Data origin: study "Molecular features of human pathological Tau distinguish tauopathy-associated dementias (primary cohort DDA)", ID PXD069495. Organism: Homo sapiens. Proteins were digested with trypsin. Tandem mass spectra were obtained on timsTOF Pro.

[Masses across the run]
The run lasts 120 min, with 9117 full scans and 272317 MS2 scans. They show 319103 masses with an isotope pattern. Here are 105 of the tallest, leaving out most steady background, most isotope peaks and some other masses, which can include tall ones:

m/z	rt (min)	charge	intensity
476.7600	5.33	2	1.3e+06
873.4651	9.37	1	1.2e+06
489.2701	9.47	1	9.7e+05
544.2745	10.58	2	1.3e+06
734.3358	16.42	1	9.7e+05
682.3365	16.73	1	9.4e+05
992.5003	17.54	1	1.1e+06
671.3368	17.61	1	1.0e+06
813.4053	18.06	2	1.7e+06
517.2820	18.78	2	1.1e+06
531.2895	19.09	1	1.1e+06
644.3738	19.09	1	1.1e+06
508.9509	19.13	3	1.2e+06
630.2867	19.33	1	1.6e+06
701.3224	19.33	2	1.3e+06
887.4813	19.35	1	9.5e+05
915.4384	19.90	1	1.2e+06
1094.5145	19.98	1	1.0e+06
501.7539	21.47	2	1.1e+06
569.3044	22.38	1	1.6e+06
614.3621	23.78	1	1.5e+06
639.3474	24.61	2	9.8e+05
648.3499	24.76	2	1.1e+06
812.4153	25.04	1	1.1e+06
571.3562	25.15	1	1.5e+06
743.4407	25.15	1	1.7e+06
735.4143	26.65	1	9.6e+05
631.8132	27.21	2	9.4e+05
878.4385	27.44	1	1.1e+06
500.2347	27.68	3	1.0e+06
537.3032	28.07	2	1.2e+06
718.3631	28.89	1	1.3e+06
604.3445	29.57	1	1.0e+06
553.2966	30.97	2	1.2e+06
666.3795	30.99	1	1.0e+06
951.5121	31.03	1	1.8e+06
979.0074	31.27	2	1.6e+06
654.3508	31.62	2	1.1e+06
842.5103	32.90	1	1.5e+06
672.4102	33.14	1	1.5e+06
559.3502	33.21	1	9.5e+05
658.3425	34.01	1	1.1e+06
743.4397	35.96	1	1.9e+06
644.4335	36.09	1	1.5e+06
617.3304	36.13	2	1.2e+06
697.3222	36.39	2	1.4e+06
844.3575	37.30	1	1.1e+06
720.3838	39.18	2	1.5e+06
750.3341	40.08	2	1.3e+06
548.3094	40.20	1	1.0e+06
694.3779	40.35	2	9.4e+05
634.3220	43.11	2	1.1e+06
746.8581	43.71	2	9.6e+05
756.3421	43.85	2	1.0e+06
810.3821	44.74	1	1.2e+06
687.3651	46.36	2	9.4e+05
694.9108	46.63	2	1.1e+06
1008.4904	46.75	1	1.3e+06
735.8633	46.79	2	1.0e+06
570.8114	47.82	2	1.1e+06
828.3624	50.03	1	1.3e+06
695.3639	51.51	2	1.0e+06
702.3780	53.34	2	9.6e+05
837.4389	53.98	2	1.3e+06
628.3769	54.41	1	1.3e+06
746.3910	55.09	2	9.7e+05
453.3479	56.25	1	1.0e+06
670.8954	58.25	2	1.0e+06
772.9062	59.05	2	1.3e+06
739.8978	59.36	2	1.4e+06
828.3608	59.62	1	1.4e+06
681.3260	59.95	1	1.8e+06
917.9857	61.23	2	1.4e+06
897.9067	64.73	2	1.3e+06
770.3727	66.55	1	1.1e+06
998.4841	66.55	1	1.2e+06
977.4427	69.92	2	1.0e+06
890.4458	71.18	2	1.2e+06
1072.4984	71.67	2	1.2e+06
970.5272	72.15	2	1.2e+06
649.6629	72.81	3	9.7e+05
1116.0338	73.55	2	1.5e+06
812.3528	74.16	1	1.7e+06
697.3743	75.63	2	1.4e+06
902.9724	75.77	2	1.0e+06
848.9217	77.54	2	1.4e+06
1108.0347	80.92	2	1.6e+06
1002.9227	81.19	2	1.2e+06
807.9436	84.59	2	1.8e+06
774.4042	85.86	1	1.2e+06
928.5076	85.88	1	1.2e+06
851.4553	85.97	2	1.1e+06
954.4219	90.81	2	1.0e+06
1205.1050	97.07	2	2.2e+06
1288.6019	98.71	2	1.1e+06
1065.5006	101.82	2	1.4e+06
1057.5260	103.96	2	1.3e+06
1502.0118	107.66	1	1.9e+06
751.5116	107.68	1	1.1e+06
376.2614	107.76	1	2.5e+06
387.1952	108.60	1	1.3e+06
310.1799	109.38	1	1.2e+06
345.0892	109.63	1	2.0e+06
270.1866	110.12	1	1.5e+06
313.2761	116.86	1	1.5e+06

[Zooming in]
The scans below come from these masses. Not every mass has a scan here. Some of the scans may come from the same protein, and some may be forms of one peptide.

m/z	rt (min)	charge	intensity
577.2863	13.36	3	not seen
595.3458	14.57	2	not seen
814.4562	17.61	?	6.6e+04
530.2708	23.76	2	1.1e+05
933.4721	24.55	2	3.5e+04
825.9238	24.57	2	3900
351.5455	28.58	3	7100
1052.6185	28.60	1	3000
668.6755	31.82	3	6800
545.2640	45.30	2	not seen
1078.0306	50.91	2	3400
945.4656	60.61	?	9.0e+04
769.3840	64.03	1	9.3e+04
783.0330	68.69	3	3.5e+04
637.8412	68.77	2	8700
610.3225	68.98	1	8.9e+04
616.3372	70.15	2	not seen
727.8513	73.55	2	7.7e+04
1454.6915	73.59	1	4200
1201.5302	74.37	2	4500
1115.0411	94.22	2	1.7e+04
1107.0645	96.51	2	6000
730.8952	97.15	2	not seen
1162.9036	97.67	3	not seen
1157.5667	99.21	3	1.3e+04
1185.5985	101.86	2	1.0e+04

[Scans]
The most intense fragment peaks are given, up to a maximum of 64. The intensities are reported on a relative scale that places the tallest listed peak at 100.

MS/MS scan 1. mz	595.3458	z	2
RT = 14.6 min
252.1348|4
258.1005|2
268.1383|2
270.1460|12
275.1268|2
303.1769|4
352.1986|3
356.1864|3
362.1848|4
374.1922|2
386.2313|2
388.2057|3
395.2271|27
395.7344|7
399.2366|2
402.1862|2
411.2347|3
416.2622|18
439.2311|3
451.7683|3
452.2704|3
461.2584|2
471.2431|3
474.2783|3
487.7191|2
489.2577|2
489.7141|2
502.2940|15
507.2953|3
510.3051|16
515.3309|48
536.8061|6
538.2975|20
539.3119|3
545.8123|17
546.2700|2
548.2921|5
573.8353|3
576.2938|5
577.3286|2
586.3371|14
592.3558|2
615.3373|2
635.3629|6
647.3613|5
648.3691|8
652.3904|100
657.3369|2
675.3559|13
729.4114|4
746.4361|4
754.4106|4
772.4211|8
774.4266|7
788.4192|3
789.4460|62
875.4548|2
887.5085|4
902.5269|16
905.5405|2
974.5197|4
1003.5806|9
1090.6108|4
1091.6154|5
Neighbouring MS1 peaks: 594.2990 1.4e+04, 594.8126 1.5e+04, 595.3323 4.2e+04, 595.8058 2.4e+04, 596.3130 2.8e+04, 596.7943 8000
Labelled peaks: y2 303.1769; y3 416.2622; y4 515.3309; y5 652.3904; y6 789.4460; y6²⁺ 395.2271; y7 902.5269; y7²⁺ 451.7683; y8 1003.5806; y8²⁺ 502.2940; y9 1090.6108; y9²⁺ 545.8123; b5 538.2975; b6 675.3559; b7 774.4266; b8 887.5085; y3-NH3 399.2366; y5-NH3 635.3629; y6-NH3 772.4211; y9-H2O²⁺ 536.8061; b3-H2O 270.1460; a5 510.3051; a6 647.3613; precursor-H2O²⁺ 586.3371; internal HH 275.1268; internal TLH 352.1986; internal HHV 374.1922; internal LHH 388.2057; internal STLH 439.2311; internal TLHH 489.2577; y7²⁺ isotope 452.2704; y9 isotope 1091.6154
Call: VSTLHHVLQR - almost certain, 99%

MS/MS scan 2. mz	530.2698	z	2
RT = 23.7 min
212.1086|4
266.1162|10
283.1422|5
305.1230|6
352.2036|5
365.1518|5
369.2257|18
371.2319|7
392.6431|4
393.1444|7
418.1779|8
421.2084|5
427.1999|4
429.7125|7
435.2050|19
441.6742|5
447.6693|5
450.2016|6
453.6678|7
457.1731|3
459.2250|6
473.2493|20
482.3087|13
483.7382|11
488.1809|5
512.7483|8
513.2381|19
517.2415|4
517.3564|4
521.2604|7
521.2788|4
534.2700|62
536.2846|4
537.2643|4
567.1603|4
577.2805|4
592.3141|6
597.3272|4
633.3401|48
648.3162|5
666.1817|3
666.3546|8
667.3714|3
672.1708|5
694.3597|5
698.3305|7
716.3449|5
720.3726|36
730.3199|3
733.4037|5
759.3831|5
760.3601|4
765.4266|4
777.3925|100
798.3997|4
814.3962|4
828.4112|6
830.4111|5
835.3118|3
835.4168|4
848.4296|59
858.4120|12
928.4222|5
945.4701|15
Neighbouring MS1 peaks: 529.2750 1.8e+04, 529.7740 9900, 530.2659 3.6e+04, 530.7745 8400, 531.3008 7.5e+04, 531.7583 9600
Labelled peaks: y3 435.2050; y4 534.2700; y5 633.3401; y6 720.3726; y7 777.3925; y8 848.4296; y9 945.4701; y9²⁺ 473.2493; b3 283.1422; b5 427.1999; y3-NH3 418.1779; y4-NH3 517.2415; y7-H2O 759.3831; y7-NH3 760.3601; y8-H2O 830.4111; b3-NH3 266.1162; precursor-H2O²⁺ 521.2604; internal VVME 459.2250
Call: NPAGSVVMER - almost certain, 99%

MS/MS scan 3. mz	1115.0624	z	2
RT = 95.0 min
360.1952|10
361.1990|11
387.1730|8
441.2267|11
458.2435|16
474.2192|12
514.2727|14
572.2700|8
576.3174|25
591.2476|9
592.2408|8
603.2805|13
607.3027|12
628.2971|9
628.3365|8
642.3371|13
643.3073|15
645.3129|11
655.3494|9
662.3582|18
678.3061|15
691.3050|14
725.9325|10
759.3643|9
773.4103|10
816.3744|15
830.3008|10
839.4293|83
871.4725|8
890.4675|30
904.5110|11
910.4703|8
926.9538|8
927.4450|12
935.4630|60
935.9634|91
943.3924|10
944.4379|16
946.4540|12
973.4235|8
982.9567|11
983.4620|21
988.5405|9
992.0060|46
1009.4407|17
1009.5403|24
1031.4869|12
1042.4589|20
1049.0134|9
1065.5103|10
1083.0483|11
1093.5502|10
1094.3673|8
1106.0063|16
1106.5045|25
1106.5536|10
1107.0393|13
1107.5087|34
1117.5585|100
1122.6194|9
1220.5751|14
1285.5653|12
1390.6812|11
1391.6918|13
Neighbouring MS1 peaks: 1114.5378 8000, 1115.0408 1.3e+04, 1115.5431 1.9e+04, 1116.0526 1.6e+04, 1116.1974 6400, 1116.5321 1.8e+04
Labelled peaks: y4 572.2700; y5 643.3073; y7 839.4293; y9 1009.5403; y10 1122.6194; y16²⁺ 935.4630; y17²⁺ 992.0060; y18²⁺ 1065.5103; b3 360.1952; b5 514.2727; b6 642.3371; b7 816.3744; b8 944.4379; b9 1107.5087; b10 1220.5751; b12 1390.6812; y16-NH3²⁺ 926.9538; precursor-NH3²⁺ 1106.5536; y16²⁺ isotope 935.9634; b12 isotope 1391.6918
Call: VM[+15.9949]LPGQC[+71.0371]QYLGLPVADYFK - almost certain, 99%

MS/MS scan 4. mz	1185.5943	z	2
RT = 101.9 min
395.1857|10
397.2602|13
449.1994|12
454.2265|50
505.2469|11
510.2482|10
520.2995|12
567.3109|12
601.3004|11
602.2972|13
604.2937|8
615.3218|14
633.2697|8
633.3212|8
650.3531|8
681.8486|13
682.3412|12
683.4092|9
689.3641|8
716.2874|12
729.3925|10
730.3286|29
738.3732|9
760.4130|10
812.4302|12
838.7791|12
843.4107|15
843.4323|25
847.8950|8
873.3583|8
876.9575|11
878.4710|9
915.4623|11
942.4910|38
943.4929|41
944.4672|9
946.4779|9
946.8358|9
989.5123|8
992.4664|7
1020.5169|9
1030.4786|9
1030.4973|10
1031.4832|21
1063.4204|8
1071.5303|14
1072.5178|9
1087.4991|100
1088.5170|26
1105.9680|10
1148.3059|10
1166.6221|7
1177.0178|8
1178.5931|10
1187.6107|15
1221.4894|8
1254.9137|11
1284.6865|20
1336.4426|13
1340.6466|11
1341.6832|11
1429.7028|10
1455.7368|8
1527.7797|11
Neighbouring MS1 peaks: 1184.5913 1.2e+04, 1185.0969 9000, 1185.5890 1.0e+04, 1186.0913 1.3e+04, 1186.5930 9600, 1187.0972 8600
Labelled peaks: y8 915.4623; y9 1030.4786; y10 1087.4991; y14 1527.7797; b5 454.2265; b6 601.3004; b7 730.3286; b8 843.4323; b9 942.4910; b10 1071.5303; b14 1455.7368; y15-NH3²⁺ 812.4302; b11-H2O 1166.6221; b9 isotope 943.4929
Call: DPAGIFELVELVGN[+0.9840]GTYGQVYK - more likely than not, 80%

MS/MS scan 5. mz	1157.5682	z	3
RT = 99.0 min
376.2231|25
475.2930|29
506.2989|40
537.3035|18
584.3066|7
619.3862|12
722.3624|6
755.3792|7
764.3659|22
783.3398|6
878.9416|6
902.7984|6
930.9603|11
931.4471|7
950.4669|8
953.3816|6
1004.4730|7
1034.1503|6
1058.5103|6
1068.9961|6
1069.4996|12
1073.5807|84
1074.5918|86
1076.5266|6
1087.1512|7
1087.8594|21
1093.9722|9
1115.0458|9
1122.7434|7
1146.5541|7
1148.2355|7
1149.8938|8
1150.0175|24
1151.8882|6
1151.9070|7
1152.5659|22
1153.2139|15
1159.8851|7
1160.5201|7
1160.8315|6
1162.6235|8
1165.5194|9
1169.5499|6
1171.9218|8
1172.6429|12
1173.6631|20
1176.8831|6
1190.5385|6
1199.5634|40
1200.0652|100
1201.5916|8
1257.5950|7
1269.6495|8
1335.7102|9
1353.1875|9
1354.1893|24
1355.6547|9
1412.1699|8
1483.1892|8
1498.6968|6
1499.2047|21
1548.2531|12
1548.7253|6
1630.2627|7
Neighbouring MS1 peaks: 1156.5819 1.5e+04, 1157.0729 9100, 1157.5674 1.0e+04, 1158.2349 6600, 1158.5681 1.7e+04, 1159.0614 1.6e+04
Labelled peaks: y4 506.2989; y5 619.3862; y9²⁺ 537.3035; y10 1172.6429; y11 1335.7102; y24²⁺ 1354.1893; y26²⁺ 1498.6968; y27²⁺ 1548.2531; b3 376.2231; b4 475.2930; b6 764.3659; b9 1073.5807; b16²⁺ 930.9603; b20²⁺ 1150.0175; b21²⁺ 1199.5634; b26²⁺ 1483.1892; b17-H2O²⁺ 950.4669; b21-H2O²⁺ 1190.5385; precursor-NH3³⁺ 1151.8882; b9 isotope 1074.5918; b21²⁺ isotope 1200.0652
Call: LVYVC[+71.0371]DPVLGDKWDGEGSMYVPEDLLPVYK - highly likely, 90%

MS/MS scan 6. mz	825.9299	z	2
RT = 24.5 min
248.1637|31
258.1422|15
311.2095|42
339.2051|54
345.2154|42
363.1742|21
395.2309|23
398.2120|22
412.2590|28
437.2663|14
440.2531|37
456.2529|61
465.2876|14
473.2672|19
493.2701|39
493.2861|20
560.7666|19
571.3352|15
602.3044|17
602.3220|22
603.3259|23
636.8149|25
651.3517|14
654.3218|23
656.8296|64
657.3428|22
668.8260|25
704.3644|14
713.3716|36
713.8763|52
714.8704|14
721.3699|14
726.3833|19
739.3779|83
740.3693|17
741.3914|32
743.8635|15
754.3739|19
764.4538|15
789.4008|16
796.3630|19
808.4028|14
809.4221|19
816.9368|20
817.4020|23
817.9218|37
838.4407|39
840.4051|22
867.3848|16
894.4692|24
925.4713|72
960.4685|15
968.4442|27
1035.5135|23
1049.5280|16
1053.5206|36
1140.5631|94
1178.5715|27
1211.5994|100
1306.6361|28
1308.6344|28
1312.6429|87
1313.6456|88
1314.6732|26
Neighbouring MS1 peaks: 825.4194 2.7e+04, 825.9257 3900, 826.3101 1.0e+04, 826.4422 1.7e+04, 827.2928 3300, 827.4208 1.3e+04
Labelled peaks: y2 248.1637; y3 345.2154; y4 473.2672; y5 602.3220; y6 739.3779; y7 838.4407; y8 925.4713; y9 1053.5206; y10 1140.5631; y11 1211.5994; y12 1312.6429; y12²⁺ 656.8296; y13²⁺ 713.3716; b4 339.2051; b5 440.2531; b8 726.3833; b11 1049.5280; b12 1178.5715; b13 1306.6361; y4-NH3 456.2529; y6-H2O 721.3699; y9-H2O 1035.5135; y13-H2O²⁺ 704.3644; y14-NH3²⁺ 740.3693; b6-H2O 493.2701; b10-H2O 894.4692; b15-H2O²⁺ 743.8635; a4 311.2095; precursor-H2O²⁺ 816.9368; precursor-NH3²⁺ 817.4020; y13²⁺ isotope 713.8763; y12 isotope 1313.6456
Call: GPALTASQSVHEQPTK - almost certain, 99%

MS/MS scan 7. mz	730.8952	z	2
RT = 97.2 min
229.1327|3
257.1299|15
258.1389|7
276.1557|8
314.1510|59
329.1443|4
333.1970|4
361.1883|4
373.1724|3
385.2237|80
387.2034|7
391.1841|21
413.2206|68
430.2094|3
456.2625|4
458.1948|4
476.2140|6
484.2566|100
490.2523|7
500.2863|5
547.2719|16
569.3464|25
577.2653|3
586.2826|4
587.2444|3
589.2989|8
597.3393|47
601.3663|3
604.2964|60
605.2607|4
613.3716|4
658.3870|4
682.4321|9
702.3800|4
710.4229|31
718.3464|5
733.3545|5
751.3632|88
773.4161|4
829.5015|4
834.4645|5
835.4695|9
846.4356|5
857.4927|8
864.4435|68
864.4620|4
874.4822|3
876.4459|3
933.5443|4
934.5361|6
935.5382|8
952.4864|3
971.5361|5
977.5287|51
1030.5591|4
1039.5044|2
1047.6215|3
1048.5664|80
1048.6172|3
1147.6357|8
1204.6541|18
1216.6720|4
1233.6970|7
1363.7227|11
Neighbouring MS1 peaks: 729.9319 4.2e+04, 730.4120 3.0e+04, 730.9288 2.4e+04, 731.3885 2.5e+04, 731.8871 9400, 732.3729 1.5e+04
Labelled peaks: none
Call: unassigned

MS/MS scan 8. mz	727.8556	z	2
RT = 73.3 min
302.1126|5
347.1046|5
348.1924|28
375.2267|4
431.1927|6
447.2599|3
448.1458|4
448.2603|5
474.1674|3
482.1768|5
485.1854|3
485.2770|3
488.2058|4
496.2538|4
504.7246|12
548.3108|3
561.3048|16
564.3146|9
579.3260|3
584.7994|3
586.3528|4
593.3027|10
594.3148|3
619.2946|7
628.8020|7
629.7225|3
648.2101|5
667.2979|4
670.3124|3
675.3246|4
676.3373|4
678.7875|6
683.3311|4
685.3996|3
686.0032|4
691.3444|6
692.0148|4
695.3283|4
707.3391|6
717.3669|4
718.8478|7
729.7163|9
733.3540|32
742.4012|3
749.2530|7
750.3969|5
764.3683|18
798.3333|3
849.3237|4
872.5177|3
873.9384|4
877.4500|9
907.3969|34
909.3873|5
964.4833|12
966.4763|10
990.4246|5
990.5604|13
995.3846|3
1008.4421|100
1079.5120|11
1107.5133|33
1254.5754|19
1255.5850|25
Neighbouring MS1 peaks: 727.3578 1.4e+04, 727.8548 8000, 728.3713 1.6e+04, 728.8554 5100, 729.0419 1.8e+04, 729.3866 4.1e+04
Labelled peaks: y3 375.2267; y4 561.3048; y5 676.3373; y6 733.3540; y7 907.3969; y8 1008.4421; y8²⁺ 504.7246; y9 1107.5133; y10 1254.5754; b3 348.1924; b4 447.2599; b5 548.3108; y8-H2O 990.4246; y11-H2O²⁺ 675.3246; precursor-H2O²⁺ 718.8478; internal DW 302.1126; internal C[+71.0371]GD 347.1046; y10 isotope 1255.5850
Call: SIFVTC[+71.0371]GDWDLK - almost certain, 99%

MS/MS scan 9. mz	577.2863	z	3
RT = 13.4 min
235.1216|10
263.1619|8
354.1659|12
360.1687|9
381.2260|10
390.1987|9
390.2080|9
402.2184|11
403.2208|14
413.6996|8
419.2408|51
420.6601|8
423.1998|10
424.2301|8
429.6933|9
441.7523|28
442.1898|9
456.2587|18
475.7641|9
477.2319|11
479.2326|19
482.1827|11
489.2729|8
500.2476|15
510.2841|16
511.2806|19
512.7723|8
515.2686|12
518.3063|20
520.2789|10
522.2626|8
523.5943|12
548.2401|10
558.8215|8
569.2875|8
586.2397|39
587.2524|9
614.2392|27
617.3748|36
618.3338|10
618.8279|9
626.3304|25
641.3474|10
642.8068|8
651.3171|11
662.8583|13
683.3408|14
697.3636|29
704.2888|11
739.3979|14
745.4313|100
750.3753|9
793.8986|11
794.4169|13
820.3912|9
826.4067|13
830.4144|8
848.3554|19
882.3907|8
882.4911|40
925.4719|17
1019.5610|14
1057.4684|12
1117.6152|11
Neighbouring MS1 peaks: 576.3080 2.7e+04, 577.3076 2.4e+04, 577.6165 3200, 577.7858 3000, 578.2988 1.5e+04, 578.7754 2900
Labelled peaks: y3 419.2408; y4 518.3063; y5 617.3748; y6 745.4313; y7 882.4911; y7²⁺ 441.7523; y8 1019.5610; y8²⁺ 510.2841; y11²⁺ 662.8583; b6 614.2392; b8 848.3554; y3-NH3 402.2184; y10-NH3²⁺ 618.8279; b10-H2O²⁺ 548.2401; a6 586.2397
Call: SGSC[+71.0371]AHPHHQVVPFR - almost certain, 99%

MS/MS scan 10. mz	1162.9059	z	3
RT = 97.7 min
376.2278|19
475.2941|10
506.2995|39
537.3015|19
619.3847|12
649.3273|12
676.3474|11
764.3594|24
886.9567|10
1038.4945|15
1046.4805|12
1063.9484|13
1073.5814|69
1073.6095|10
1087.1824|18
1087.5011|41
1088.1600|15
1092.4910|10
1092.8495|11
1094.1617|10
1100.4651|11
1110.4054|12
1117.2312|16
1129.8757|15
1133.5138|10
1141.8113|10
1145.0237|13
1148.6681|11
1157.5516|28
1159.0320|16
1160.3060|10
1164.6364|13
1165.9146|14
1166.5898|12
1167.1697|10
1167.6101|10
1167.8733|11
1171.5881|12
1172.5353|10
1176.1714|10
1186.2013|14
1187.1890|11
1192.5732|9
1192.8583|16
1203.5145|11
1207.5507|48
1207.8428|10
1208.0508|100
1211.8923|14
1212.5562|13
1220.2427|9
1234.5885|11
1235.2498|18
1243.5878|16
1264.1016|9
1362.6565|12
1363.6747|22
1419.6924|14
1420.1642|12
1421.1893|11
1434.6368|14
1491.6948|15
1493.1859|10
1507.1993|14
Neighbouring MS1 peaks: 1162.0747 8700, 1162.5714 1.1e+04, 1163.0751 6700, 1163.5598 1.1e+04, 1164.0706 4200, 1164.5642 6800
Compared with scan 5, this peptide measures about 16.01 Da heavier. Recurring here: scan 5's b3, b4, b6, b9, y4, y5 and y9²⁺. Shifted by that mass, divided by the ion's charge: scan 5's b21²⁺ to 1207.5507.
Labelled peaks: y4 506.2995; y5 619.3847; y9²⁺ 537.3015; y22²⁺ 1264.1016; y25²⁺ 1419.6924; b3 376.2278; b4 475.2941; b5 649.3273; b6 764.3594; b9 1073.5814; b21²⁺ 1207.5507; b25²⁺ 1434.6368; b21²⁺ isotope 1208.0508
Call: LVYVC[+71.0371]DPVLGDKWDGEGSM[+15.9949]YVPEDLLPVYK - highly likely, 90%

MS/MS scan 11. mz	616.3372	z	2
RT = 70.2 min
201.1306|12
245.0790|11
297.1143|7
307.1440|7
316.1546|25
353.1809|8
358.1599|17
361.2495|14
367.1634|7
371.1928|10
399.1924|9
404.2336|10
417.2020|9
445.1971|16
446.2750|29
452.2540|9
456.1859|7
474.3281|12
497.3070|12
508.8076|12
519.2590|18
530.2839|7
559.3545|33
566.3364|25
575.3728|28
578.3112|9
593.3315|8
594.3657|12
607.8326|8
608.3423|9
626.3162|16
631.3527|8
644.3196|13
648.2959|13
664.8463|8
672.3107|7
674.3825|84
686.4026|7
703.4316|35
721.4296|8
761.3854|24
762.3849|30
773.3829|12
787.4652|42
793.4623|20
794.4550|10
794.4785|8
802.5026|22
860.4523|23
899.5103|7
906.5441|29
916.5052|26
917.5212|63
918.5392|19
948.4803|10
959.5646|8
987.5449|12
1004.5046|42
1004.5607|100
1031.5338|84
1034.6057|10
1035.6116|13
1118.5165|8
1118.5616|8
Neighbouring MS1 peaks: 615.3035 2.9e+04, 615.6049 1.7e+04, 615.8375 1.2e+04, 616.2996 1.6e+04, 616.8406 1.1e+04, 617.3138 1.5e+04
Labelled peaks: y4 446.2750; y5 559.3545; y6 674.3825; y7 787.4652; y8 916.5052; y9 1031.5338; b3 316.1546; b4 445.1971; internal LDE 358.1599
Call: SLDEIDLSALR - almost certain, 99%

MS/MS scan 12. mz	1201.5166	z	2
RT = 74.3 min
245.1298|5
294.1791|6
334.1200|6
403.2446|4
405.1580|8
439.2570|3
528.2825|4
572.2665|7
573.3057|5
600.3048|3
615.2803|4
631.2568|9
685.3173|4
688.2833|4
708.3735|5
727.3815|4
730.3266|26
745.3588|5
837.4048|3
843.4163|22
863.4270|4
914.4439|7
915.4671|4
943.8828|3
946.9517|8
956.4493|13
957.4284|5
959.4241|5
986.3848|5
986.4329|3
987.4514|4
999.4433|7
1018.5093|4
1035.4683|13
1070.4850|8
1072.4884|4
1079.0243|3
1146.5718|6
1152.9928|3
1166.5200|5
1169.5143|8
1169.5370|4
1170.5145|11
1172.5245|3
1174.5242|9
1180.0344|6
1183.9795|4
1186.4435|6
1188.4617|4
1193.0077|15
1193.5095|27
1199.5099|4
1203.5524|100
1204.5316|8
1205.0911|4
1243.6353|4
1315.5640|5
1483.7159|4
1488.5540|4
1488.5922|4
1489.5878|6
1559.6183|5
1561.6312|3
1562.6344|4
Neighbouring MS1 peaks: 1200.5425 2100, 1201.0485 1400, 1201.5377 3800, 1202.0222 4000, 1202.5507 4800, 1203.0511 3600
Labelled peaks: y2 294.1791; y4 572.2665; y8 956.4493; y9 1070.4850; y10 1199.5099; y12 1488.5922; y13 1559.6183; y17²⁺ 999.4433; b2 334.1200; b3 405.1580; b5 631.2568; b6 730.3266; b7 843.4163; b8 914.4439; precursor-CH4SO²⁺ 1169.5143; precursor-NH3²⁺ 1193.0077; internal PEVI 439.2570; precursor-NH3²⁺ isotope 1193.5095; y12 isotope 1489.5878
Call: WM[+15.9949]APEVIAC[+71.0371]DENPDATYDFK - highly likely, 90%; alternatively W[+15.9949]MAPEVIAC[+71.0371]DENPDATYDFK - less likely, 10%
The site of the modification is ambiguous.

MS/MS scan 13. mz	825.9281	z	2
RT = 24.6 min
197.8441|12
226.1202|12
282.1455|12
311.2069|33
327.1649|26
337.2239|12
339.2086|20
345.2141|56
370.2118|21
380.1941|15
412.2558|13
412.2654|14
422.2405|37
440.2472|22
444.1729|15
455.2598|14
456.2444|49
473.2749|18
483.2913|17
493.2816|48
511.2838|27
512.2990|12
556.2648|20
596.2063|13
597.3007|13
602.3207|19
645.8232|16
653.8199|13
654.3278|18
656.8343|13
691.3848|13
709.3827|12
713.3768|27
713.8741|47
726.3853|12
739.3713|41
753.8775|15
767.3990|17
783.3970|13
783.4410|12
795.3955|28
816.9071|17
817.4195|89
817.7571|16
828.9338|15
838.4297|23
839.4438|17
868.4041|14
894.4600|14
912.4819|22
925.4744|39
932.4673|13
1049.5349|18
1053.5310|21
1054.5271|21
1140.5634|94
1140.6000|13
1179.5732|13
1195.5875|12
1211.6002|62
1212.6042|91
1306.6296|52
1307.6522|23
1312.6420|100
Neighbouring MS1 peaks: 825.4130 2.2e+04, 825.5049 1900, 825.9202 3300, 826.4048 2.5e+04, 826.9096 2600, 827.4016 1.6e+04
The same precursor as scan 6 and at about the same time. The peaks in common include scan 6's y7, y8, y9, y10, y11, y12, y12²⁺ and y13²⁺.
Labelled peaks: y3 345.2141; y4 473.2749; y5 602.3207; y6 739.3713; y7 838.4297; y8 925.4744; y9 1053.5310; y10 1140.5634; y11 1211.6002; y12 1312.6420; y12²⁺ 656.8343; y13²⁺ 713.3768; b3 226.1202; b4 339.2086; b5 440.2472; b6 511.2838; b8 726.3853; b10 912.4819; b11 1049.5349; b13 1306.6296; b13²⁺ 653.8199; y4-H2O 455.2598; y4-NH3 456.2444; y11-H2O²⁺ 597.3007; b5-H2O 422.2405; b6-H2O 493.2816; b9-H2O 795.3955; b10-H2O 894.4600; a4 311.2069; a5 412.2558; a6 483.2913; precursor-H2O²⁺ 816.9071; precursor-NH3²⁺ 817.4195; internal QPT 327.1649; b13²⁺ isotope 654.3278; y9 isotope 1054.5271; y11 isotope 1212.6042
Call: GPALTASQSVHEQPTK - almost certain, 99%

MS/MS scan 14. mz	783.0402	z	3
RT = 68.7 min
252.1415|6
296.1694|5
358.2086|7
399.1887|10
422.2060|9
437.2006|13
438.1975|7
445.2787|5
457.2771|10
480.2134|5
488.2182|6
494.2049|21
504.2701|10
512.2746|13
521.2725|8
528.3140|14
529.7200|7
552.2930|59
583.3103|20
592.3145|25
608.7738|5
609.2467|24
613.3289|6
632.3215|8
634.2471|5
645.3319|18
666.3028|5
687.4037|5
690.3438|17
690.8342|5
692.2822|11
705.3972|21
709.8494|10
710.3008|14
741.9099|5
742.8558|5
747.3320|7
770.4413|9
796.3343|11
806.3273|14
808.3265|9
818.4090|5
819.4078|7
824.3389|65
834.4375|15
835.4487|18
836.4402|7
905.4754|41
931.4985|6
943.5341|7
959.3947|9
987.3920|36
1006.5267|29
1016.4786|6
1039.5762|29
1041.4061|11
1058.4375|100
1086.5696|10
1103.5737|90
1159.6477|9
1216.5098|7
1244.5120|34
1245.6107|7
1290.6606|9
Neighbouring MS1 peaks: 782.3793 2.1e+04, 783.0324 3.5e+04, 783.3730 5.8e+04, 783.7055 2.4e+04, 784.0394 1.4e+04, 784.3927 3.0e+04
Labelled peaks: none
Call: unknown

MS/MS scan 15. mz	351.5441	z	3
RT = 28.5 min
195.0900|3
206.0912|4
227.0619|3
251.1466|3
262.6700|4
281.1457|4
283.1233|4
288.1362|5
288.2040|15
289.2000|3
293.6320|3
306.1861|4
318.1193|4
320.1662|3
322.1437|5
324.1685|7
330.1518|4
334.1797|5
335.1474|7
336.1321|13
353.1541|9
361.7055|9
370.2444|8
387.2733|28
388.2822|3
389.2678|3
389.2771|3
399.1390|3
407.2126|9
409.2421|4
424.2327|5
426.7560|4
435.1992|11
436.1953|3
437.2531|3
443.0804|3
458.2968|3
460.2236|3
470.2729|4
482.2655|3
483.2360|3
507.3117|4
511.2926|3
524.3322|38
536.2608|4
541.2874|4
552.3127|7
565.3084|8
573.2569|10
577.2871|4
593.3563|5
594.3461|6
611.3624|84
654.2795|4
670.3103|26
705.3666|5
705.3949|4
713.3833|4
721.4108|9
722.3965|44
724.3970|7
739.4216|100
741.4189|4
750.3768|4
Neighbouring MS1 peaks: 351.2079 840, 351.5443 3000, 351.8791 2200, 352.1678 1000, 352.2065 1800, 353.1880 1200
Labelled peaks: y2 288.2040; y3 387.2733; y4 524.3322; y4²⁺ 262.6700; y5 611.3624; y5²⁺ 306.1861; y6 739.4216; y7²⁺ 426.7560; y8²⁺ 470.2729; y3-NH3 370.2444; y5-H2O 593.3563; y6-H2O 721.4108; y6-NH3 722.3965; y6-NH3²⁺ 361.7055; b5-H2O 511.2926; internal SHV 324.1685; internal SHVI 437.2531
Call: LSIQSHVIR - almost certain, 99%

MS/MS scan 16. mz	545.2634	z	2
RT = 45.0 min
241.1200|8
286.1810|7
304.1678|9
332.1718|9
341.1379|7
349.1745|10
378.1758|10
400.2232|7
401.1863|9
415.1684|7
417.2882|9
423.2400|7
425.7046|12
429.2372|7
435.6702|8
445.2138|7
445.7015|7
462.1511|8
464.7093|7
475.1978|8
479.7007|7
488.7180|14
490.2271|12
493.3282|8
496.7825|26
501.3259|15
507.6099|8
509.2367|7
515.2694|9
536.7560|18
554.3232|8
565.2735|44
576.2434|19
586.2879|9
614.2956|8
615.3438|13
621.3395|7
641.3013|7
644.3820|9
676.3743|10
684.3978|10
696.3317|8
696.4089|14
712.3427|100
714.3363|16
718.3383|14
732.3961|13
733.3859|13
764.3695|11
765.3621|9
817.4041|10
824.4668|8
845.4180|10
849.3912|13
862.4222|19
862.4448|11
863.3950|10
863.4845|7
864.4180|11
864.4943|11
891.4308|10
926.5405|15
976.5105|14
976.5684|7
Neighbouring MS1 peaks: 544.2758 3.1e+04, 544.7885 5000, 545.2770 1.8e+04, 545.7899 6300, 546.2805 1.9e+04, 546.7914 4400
Labelled peaks: none
Call: no confident match

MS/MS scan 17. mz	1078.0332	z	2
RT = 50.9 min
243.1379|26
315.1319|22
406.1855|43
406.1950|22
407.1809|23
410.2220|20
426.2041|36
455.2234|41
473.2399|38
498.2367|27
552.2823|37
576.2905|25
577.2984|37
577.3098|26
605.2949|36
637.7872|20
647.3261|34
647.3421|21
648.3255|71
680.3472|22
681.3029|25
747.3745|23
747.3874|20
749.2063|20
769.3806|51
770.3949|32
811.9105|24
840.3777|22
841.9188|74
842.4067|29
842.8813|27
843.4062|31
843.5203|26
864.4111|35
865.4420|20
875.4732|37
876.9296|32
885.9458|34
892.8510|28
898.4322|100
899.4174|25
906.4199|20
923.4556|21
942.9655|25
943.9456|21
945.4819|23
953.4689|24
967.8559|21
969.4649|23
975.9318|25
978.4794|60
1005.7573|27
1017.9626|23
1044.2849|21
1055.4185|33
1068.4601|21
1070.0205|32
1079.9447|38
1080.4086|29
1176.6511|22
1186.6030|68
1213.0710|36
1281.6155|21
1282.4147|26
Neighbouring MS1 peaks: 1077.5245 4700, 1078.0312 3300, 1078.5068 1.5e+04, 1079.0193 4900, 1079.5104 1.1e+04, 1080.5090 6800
Labelled peaks: y3 406.1855; y5 576.2905; y6 647.3261; y9 945.4819; y12 1186.6030; y18²⁺ 841.9188; b6 473.2399; b10 769.3806; b11 898.4322; b12 969.4649; b16 1281.6155; y19-NH3²⁺ 876.9296; b6-H2O 455.2234; b7-H2O 552.2823; b9-H2O 680.3472
Call: SLAGGSPGAAEAPGSAQVAGLC[+71.0371]GR - highly likely, 90%

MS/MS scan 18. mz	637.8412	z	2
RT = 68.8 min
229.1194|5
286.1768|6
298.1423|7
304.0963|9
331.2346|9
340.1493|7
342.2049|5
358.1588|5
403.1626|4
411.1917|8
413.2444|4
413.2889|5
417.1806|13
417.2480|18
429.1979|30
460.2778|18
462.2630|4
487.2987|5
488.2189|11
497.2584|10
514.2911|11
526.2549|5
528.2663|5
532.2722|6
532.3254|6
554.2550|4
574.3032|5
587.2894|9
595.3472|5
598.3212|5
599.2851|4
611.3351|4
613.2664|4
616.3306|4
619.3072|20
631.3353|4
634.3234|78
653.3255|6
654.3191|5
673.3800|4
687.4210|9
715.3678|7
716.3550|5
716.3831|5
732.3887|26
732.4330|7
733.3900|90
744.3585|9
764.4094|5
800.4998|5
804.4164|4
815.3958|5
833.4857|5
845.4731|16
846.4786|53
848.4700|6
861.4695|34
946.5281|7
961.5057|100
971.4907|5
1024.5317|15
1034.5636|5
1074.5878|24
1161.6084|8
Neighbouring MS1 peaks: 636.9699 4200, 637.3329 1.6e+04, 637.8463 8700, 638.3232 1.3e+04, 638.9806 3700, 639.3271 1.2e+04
Labelled peaks: y3 331.2346; y4 460.2778; y5 634.3234; y6 733.3900; y7 846.4786; y8 961.5057; y9 1074.5878; b4 429.1979; b7 815.3958; b4-H2O 411.1917; a3 286.1768; internal ID 229.1194; internal C[+71.0371]E 304.0963; internal EID-H2O 340.1493; internal IDL 342.2049; internal EID 358.1588; internal VC[+71.0371]E 403.1626; internal C[+71.0371]EL 417.1806; internal C[+71.0371]ELA 488.2189
Call: AEIDLVC[+71.0371]ELAK - almost certain, 99%
Another precursor seems to contribute: IGASTLLSDIER/2 at m/z 637.85, with y3 417.2480; y4 532.2722; y5 619.3072; y6 732.3887; y7 845.4731; y8 946.5281; y11 1161.6084

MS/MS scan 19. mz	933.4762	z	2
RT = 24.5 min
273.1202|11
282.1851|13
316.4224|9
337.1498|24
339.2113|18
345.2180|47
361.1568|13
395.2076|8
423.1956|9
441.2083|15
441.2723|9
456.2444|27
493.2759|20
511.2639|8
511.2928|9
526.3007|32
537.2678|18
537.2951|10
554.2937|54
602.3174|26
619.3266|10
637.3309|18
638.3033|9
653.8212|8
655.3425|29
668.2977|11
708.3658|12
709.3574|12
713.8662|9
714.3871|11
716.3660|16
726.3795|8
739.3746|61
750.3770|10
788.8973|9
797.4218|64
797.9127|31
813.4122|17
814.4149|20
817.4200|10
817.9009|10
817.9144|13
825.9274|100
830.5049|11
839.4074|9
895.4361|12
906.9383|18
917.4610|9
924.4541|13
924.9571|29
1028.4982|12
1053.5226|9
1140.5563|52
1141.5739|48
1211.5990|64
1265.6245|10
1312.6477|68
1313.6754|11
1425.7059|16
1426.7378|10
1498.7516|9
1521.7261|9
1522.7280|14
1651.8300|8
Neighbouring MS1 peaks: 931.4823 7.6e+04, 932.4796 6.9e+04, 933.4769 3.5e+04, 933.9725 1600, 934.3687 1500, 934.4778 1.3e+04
Relative to scan 6, this peptide measures about 215.09 Da heavier. The peaks in common include scan 6's y3, y5, y6, y9, y10, y11 and y12. Moved by the same mass: that scan's b4 to 554.2937 (b6 here), b5 to 655.3425 (b7 here), b13 to 1521.7261 (b15 here).
Labelled peaks: y3 345.2180; y5 602.3174; y6 739.3746; y9 1053.5226; y10 1140.5563; y11 1211.5990; y12 1312.6477; y13 1425.7059; y15²⁺ 797.4218; y16²⁺ 825.9274; b3 273.1202; b5 441.2083; b6 554.2937; b7 655.3425; b8 726.3795; b9 813.4122; b11 1028.4982; b15 1521.7261; y4-NH3 456.2444; y15-NH3²⁺ 788.8973; y16-NH3²⁺ 817.4200; b5-H2O 423.1956; b6-NH3 537.2678; b7-H2O 637.3309; b7-NH3 638.3033; b8-H2O 708.3658; b8-NH3 709.3574; a6 526.3007; precursor-H2O²⁺ 924.4541; precursor-NH3²⁺ 924.9571; y16-NH3²⁺ isotope 817.9144; b15 isotope 1522.7280
Call: SQGPALTASQSVHEQPTK - almost certain, 99%

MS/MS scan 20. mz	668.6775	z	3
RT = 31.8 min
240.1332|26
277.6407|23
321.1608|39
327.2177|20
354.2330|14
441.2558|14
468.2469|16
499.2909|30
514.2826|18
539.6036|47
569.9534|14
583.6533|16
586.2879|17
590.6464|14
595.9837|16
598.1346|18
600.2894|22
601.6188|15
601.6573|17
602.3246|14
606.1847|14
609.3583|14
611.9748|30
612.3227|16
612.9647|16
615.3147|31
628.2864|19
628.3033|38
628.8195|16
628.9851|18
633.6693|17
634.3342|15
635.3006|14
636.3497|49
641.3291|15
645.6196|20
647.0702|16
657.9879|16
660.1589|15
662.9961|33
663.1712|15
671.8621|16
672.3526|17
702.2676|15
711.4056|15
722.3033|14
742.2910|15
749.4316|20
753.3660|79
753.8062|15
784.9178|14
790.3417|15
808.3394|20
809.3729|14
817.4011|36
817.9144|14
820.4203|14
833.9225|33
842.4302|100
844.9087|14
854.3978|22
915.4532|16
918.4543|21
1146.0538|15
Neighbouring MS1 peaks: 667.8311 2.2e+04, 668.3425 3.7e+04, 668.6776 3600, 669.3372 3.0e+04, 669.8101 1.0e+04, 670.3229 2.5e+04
Labelled peaks: y2 321.1608; y7 808.3394; y11²⁺ 628.3033; y13²⁺ 753.3660; y14²⁺ 817.4011; y16³⁺ 611.9748; b5 499.2909; b6 636.3497; b7 749.4316; b15²⁺ 784.9178; b16²⁺ 842.4302; y7-H2O 790.3417; b3-H2O 240.1332; b16-NH3²⁺ 833.9225; precursor-NH3³⁺ 662.9961; internal IGR 327.2177
Call: GLSLQHIGRPHSGIDDC[+71.0371]K - highly likely, 90%

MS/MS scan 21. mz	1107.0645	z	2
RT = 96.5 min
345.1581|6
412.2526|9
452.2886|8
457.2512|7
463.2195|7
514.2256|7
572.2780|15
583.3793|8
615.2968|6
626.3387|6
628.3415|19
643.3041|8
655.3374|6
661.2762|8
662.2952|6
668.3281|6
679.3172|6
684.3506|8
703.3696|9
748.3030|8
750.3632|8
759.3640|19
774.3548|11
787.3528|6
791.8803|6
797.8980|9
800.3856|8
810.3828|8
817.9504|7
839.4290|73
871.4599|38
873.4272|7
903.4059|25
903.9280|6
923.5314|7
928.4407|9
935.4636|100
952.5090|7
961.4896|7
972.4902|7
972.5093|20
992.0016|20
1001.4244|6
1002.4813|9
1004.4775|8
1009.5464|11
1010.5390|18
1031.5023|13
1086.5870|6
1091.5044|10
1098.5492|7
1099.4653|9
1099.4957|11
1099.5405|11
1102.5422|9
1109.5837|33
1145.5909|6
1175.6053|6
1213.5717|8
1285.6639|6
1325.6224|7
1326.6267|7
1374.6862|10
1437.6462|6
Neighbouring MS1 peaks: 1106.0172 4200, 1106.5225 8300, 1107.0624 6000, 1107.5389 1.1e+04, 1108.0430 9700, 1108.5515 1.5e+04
Compared with scan 3, the neutral mass is about 16.00 Da lighter. The peaks in common include scan 3's y4, y5, y7, y9, y16²⁺ and y17²⁺. Shifted by that mass: scan 3's b6 to 626.3387, b7 to 800.3856, b8 to 928.4407, b9 to 1091.5044, b12 to 1374.6862.
Labelled peaks: y3 457.2512; y4 572.2780; y5 643.3041; y7 839.4290; y8 952.5090; y9 1009.5464; y11 1285.6639; y16²⁺ 935.4636; y17²⁺ 992.0016; b6 626.3387; b7 800.3856; b8 928.4407; b9 1091.5044; b12 1374.6862; precursor-NH3²⁺ 1098.5492
Call: VMLPGQC[+71.0371]QYLGLPVADYFK - almost certain, 99%

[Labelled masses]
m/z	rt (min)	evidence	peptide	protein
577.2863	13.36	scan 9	SGSC[+71.0371]AHPHHQVVPFR	APLP1
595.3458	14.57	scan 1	VSTLHHVLQR	PDXK
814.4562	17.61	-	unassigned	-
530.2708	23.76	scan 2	NPAGSVVMER	PDXK
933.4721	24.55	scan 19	SQGPALTASQSVHEQPTK	TNIK
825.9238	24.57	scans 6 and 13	GPALTASQSVHEQPTK	TNIK
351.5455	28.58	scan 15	LSIQSHVIR	PDXK
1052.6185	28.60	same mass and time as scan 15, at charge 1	LSIQSHVIR	PDXK
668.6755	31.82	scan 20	GLSLQHIGRPHSGIDDC[+71.0371]K	ERI3
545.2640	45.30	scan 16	unassigned	-
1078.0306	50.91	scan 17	SLAGGSPGAAEAPGSAQVAGLC[+71.0371]GR	APLP1
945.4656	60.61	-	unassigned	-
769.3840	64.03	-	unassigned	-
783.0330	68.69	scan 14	unassigned	-
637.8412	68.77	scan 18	AEIDLVC[+71.0371]ELAK	MTHFD1L
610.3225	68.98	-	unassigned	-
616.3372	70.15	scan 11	SLDEIDLSALR	TNIK
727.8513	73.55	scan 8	SIFVTC[+71.0371]GDWDLK	ERI3
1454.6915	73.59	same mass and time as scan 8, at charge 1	SIFVTC[+71.0371]GDWDLK	ERI3
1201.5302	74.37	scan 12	WM[+15.9949]APEVIAC[+71.0371]DENPDATYDFK (site uncertain)	TNIK
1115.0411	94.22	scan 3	VM[+15.9949]LPGQC[+71.0371]QYLGLPVADYFK	ERI3
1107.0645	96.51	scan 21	VMLPGQC[+71.0371]QYLGLPVADYFK	ERI3
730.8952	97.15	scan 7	unassigned	-
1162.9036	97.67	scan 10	LVYVC[+71.0371]DPVLGDKWDGEGSM[+15.9949]YVPEDLLPVYK	PDXK
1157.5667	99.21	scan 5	LVYVC[+71.0371]DPVLGDKWDGEGSMYVPEDLLPVYK	PDXK
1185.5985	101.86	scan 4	DPAGIFELVELVGN[+0.9840]GTYGQVYK (uncertain)	TNIK, if the peptide is right

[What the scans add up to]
- Scans 1, 2, 5, 10 and 15: 4 peptides of Pyridoxal kinase (PDXK, O00764). These scans cover residues 8-16, 108-137, 209-218 and 260-269 of its 312 residues.
- Scans 3, 8, 20 and 21: 3 peptides of ERI1 exoribonuclease 3 (ERI3, O43414). These scans cover residues 240-270 and 297-314 of its 337 residues.
- Scans 6, 11, 12, 13 and 19: 4 peptides of TRAF2 and NCK-interacting protein kinase (TNIK, Q9UKE5). These scans cover residues 9-19, 194-213 and 600-617 of its 1360 residues. Scan 4 may belong here too.
- Scans 9 and 17: 2 peptides of Amyloid beta precursor like protein 1 (APLP1, P51693). These scans cover residues 39-62 and 125-139 of its 650 residues.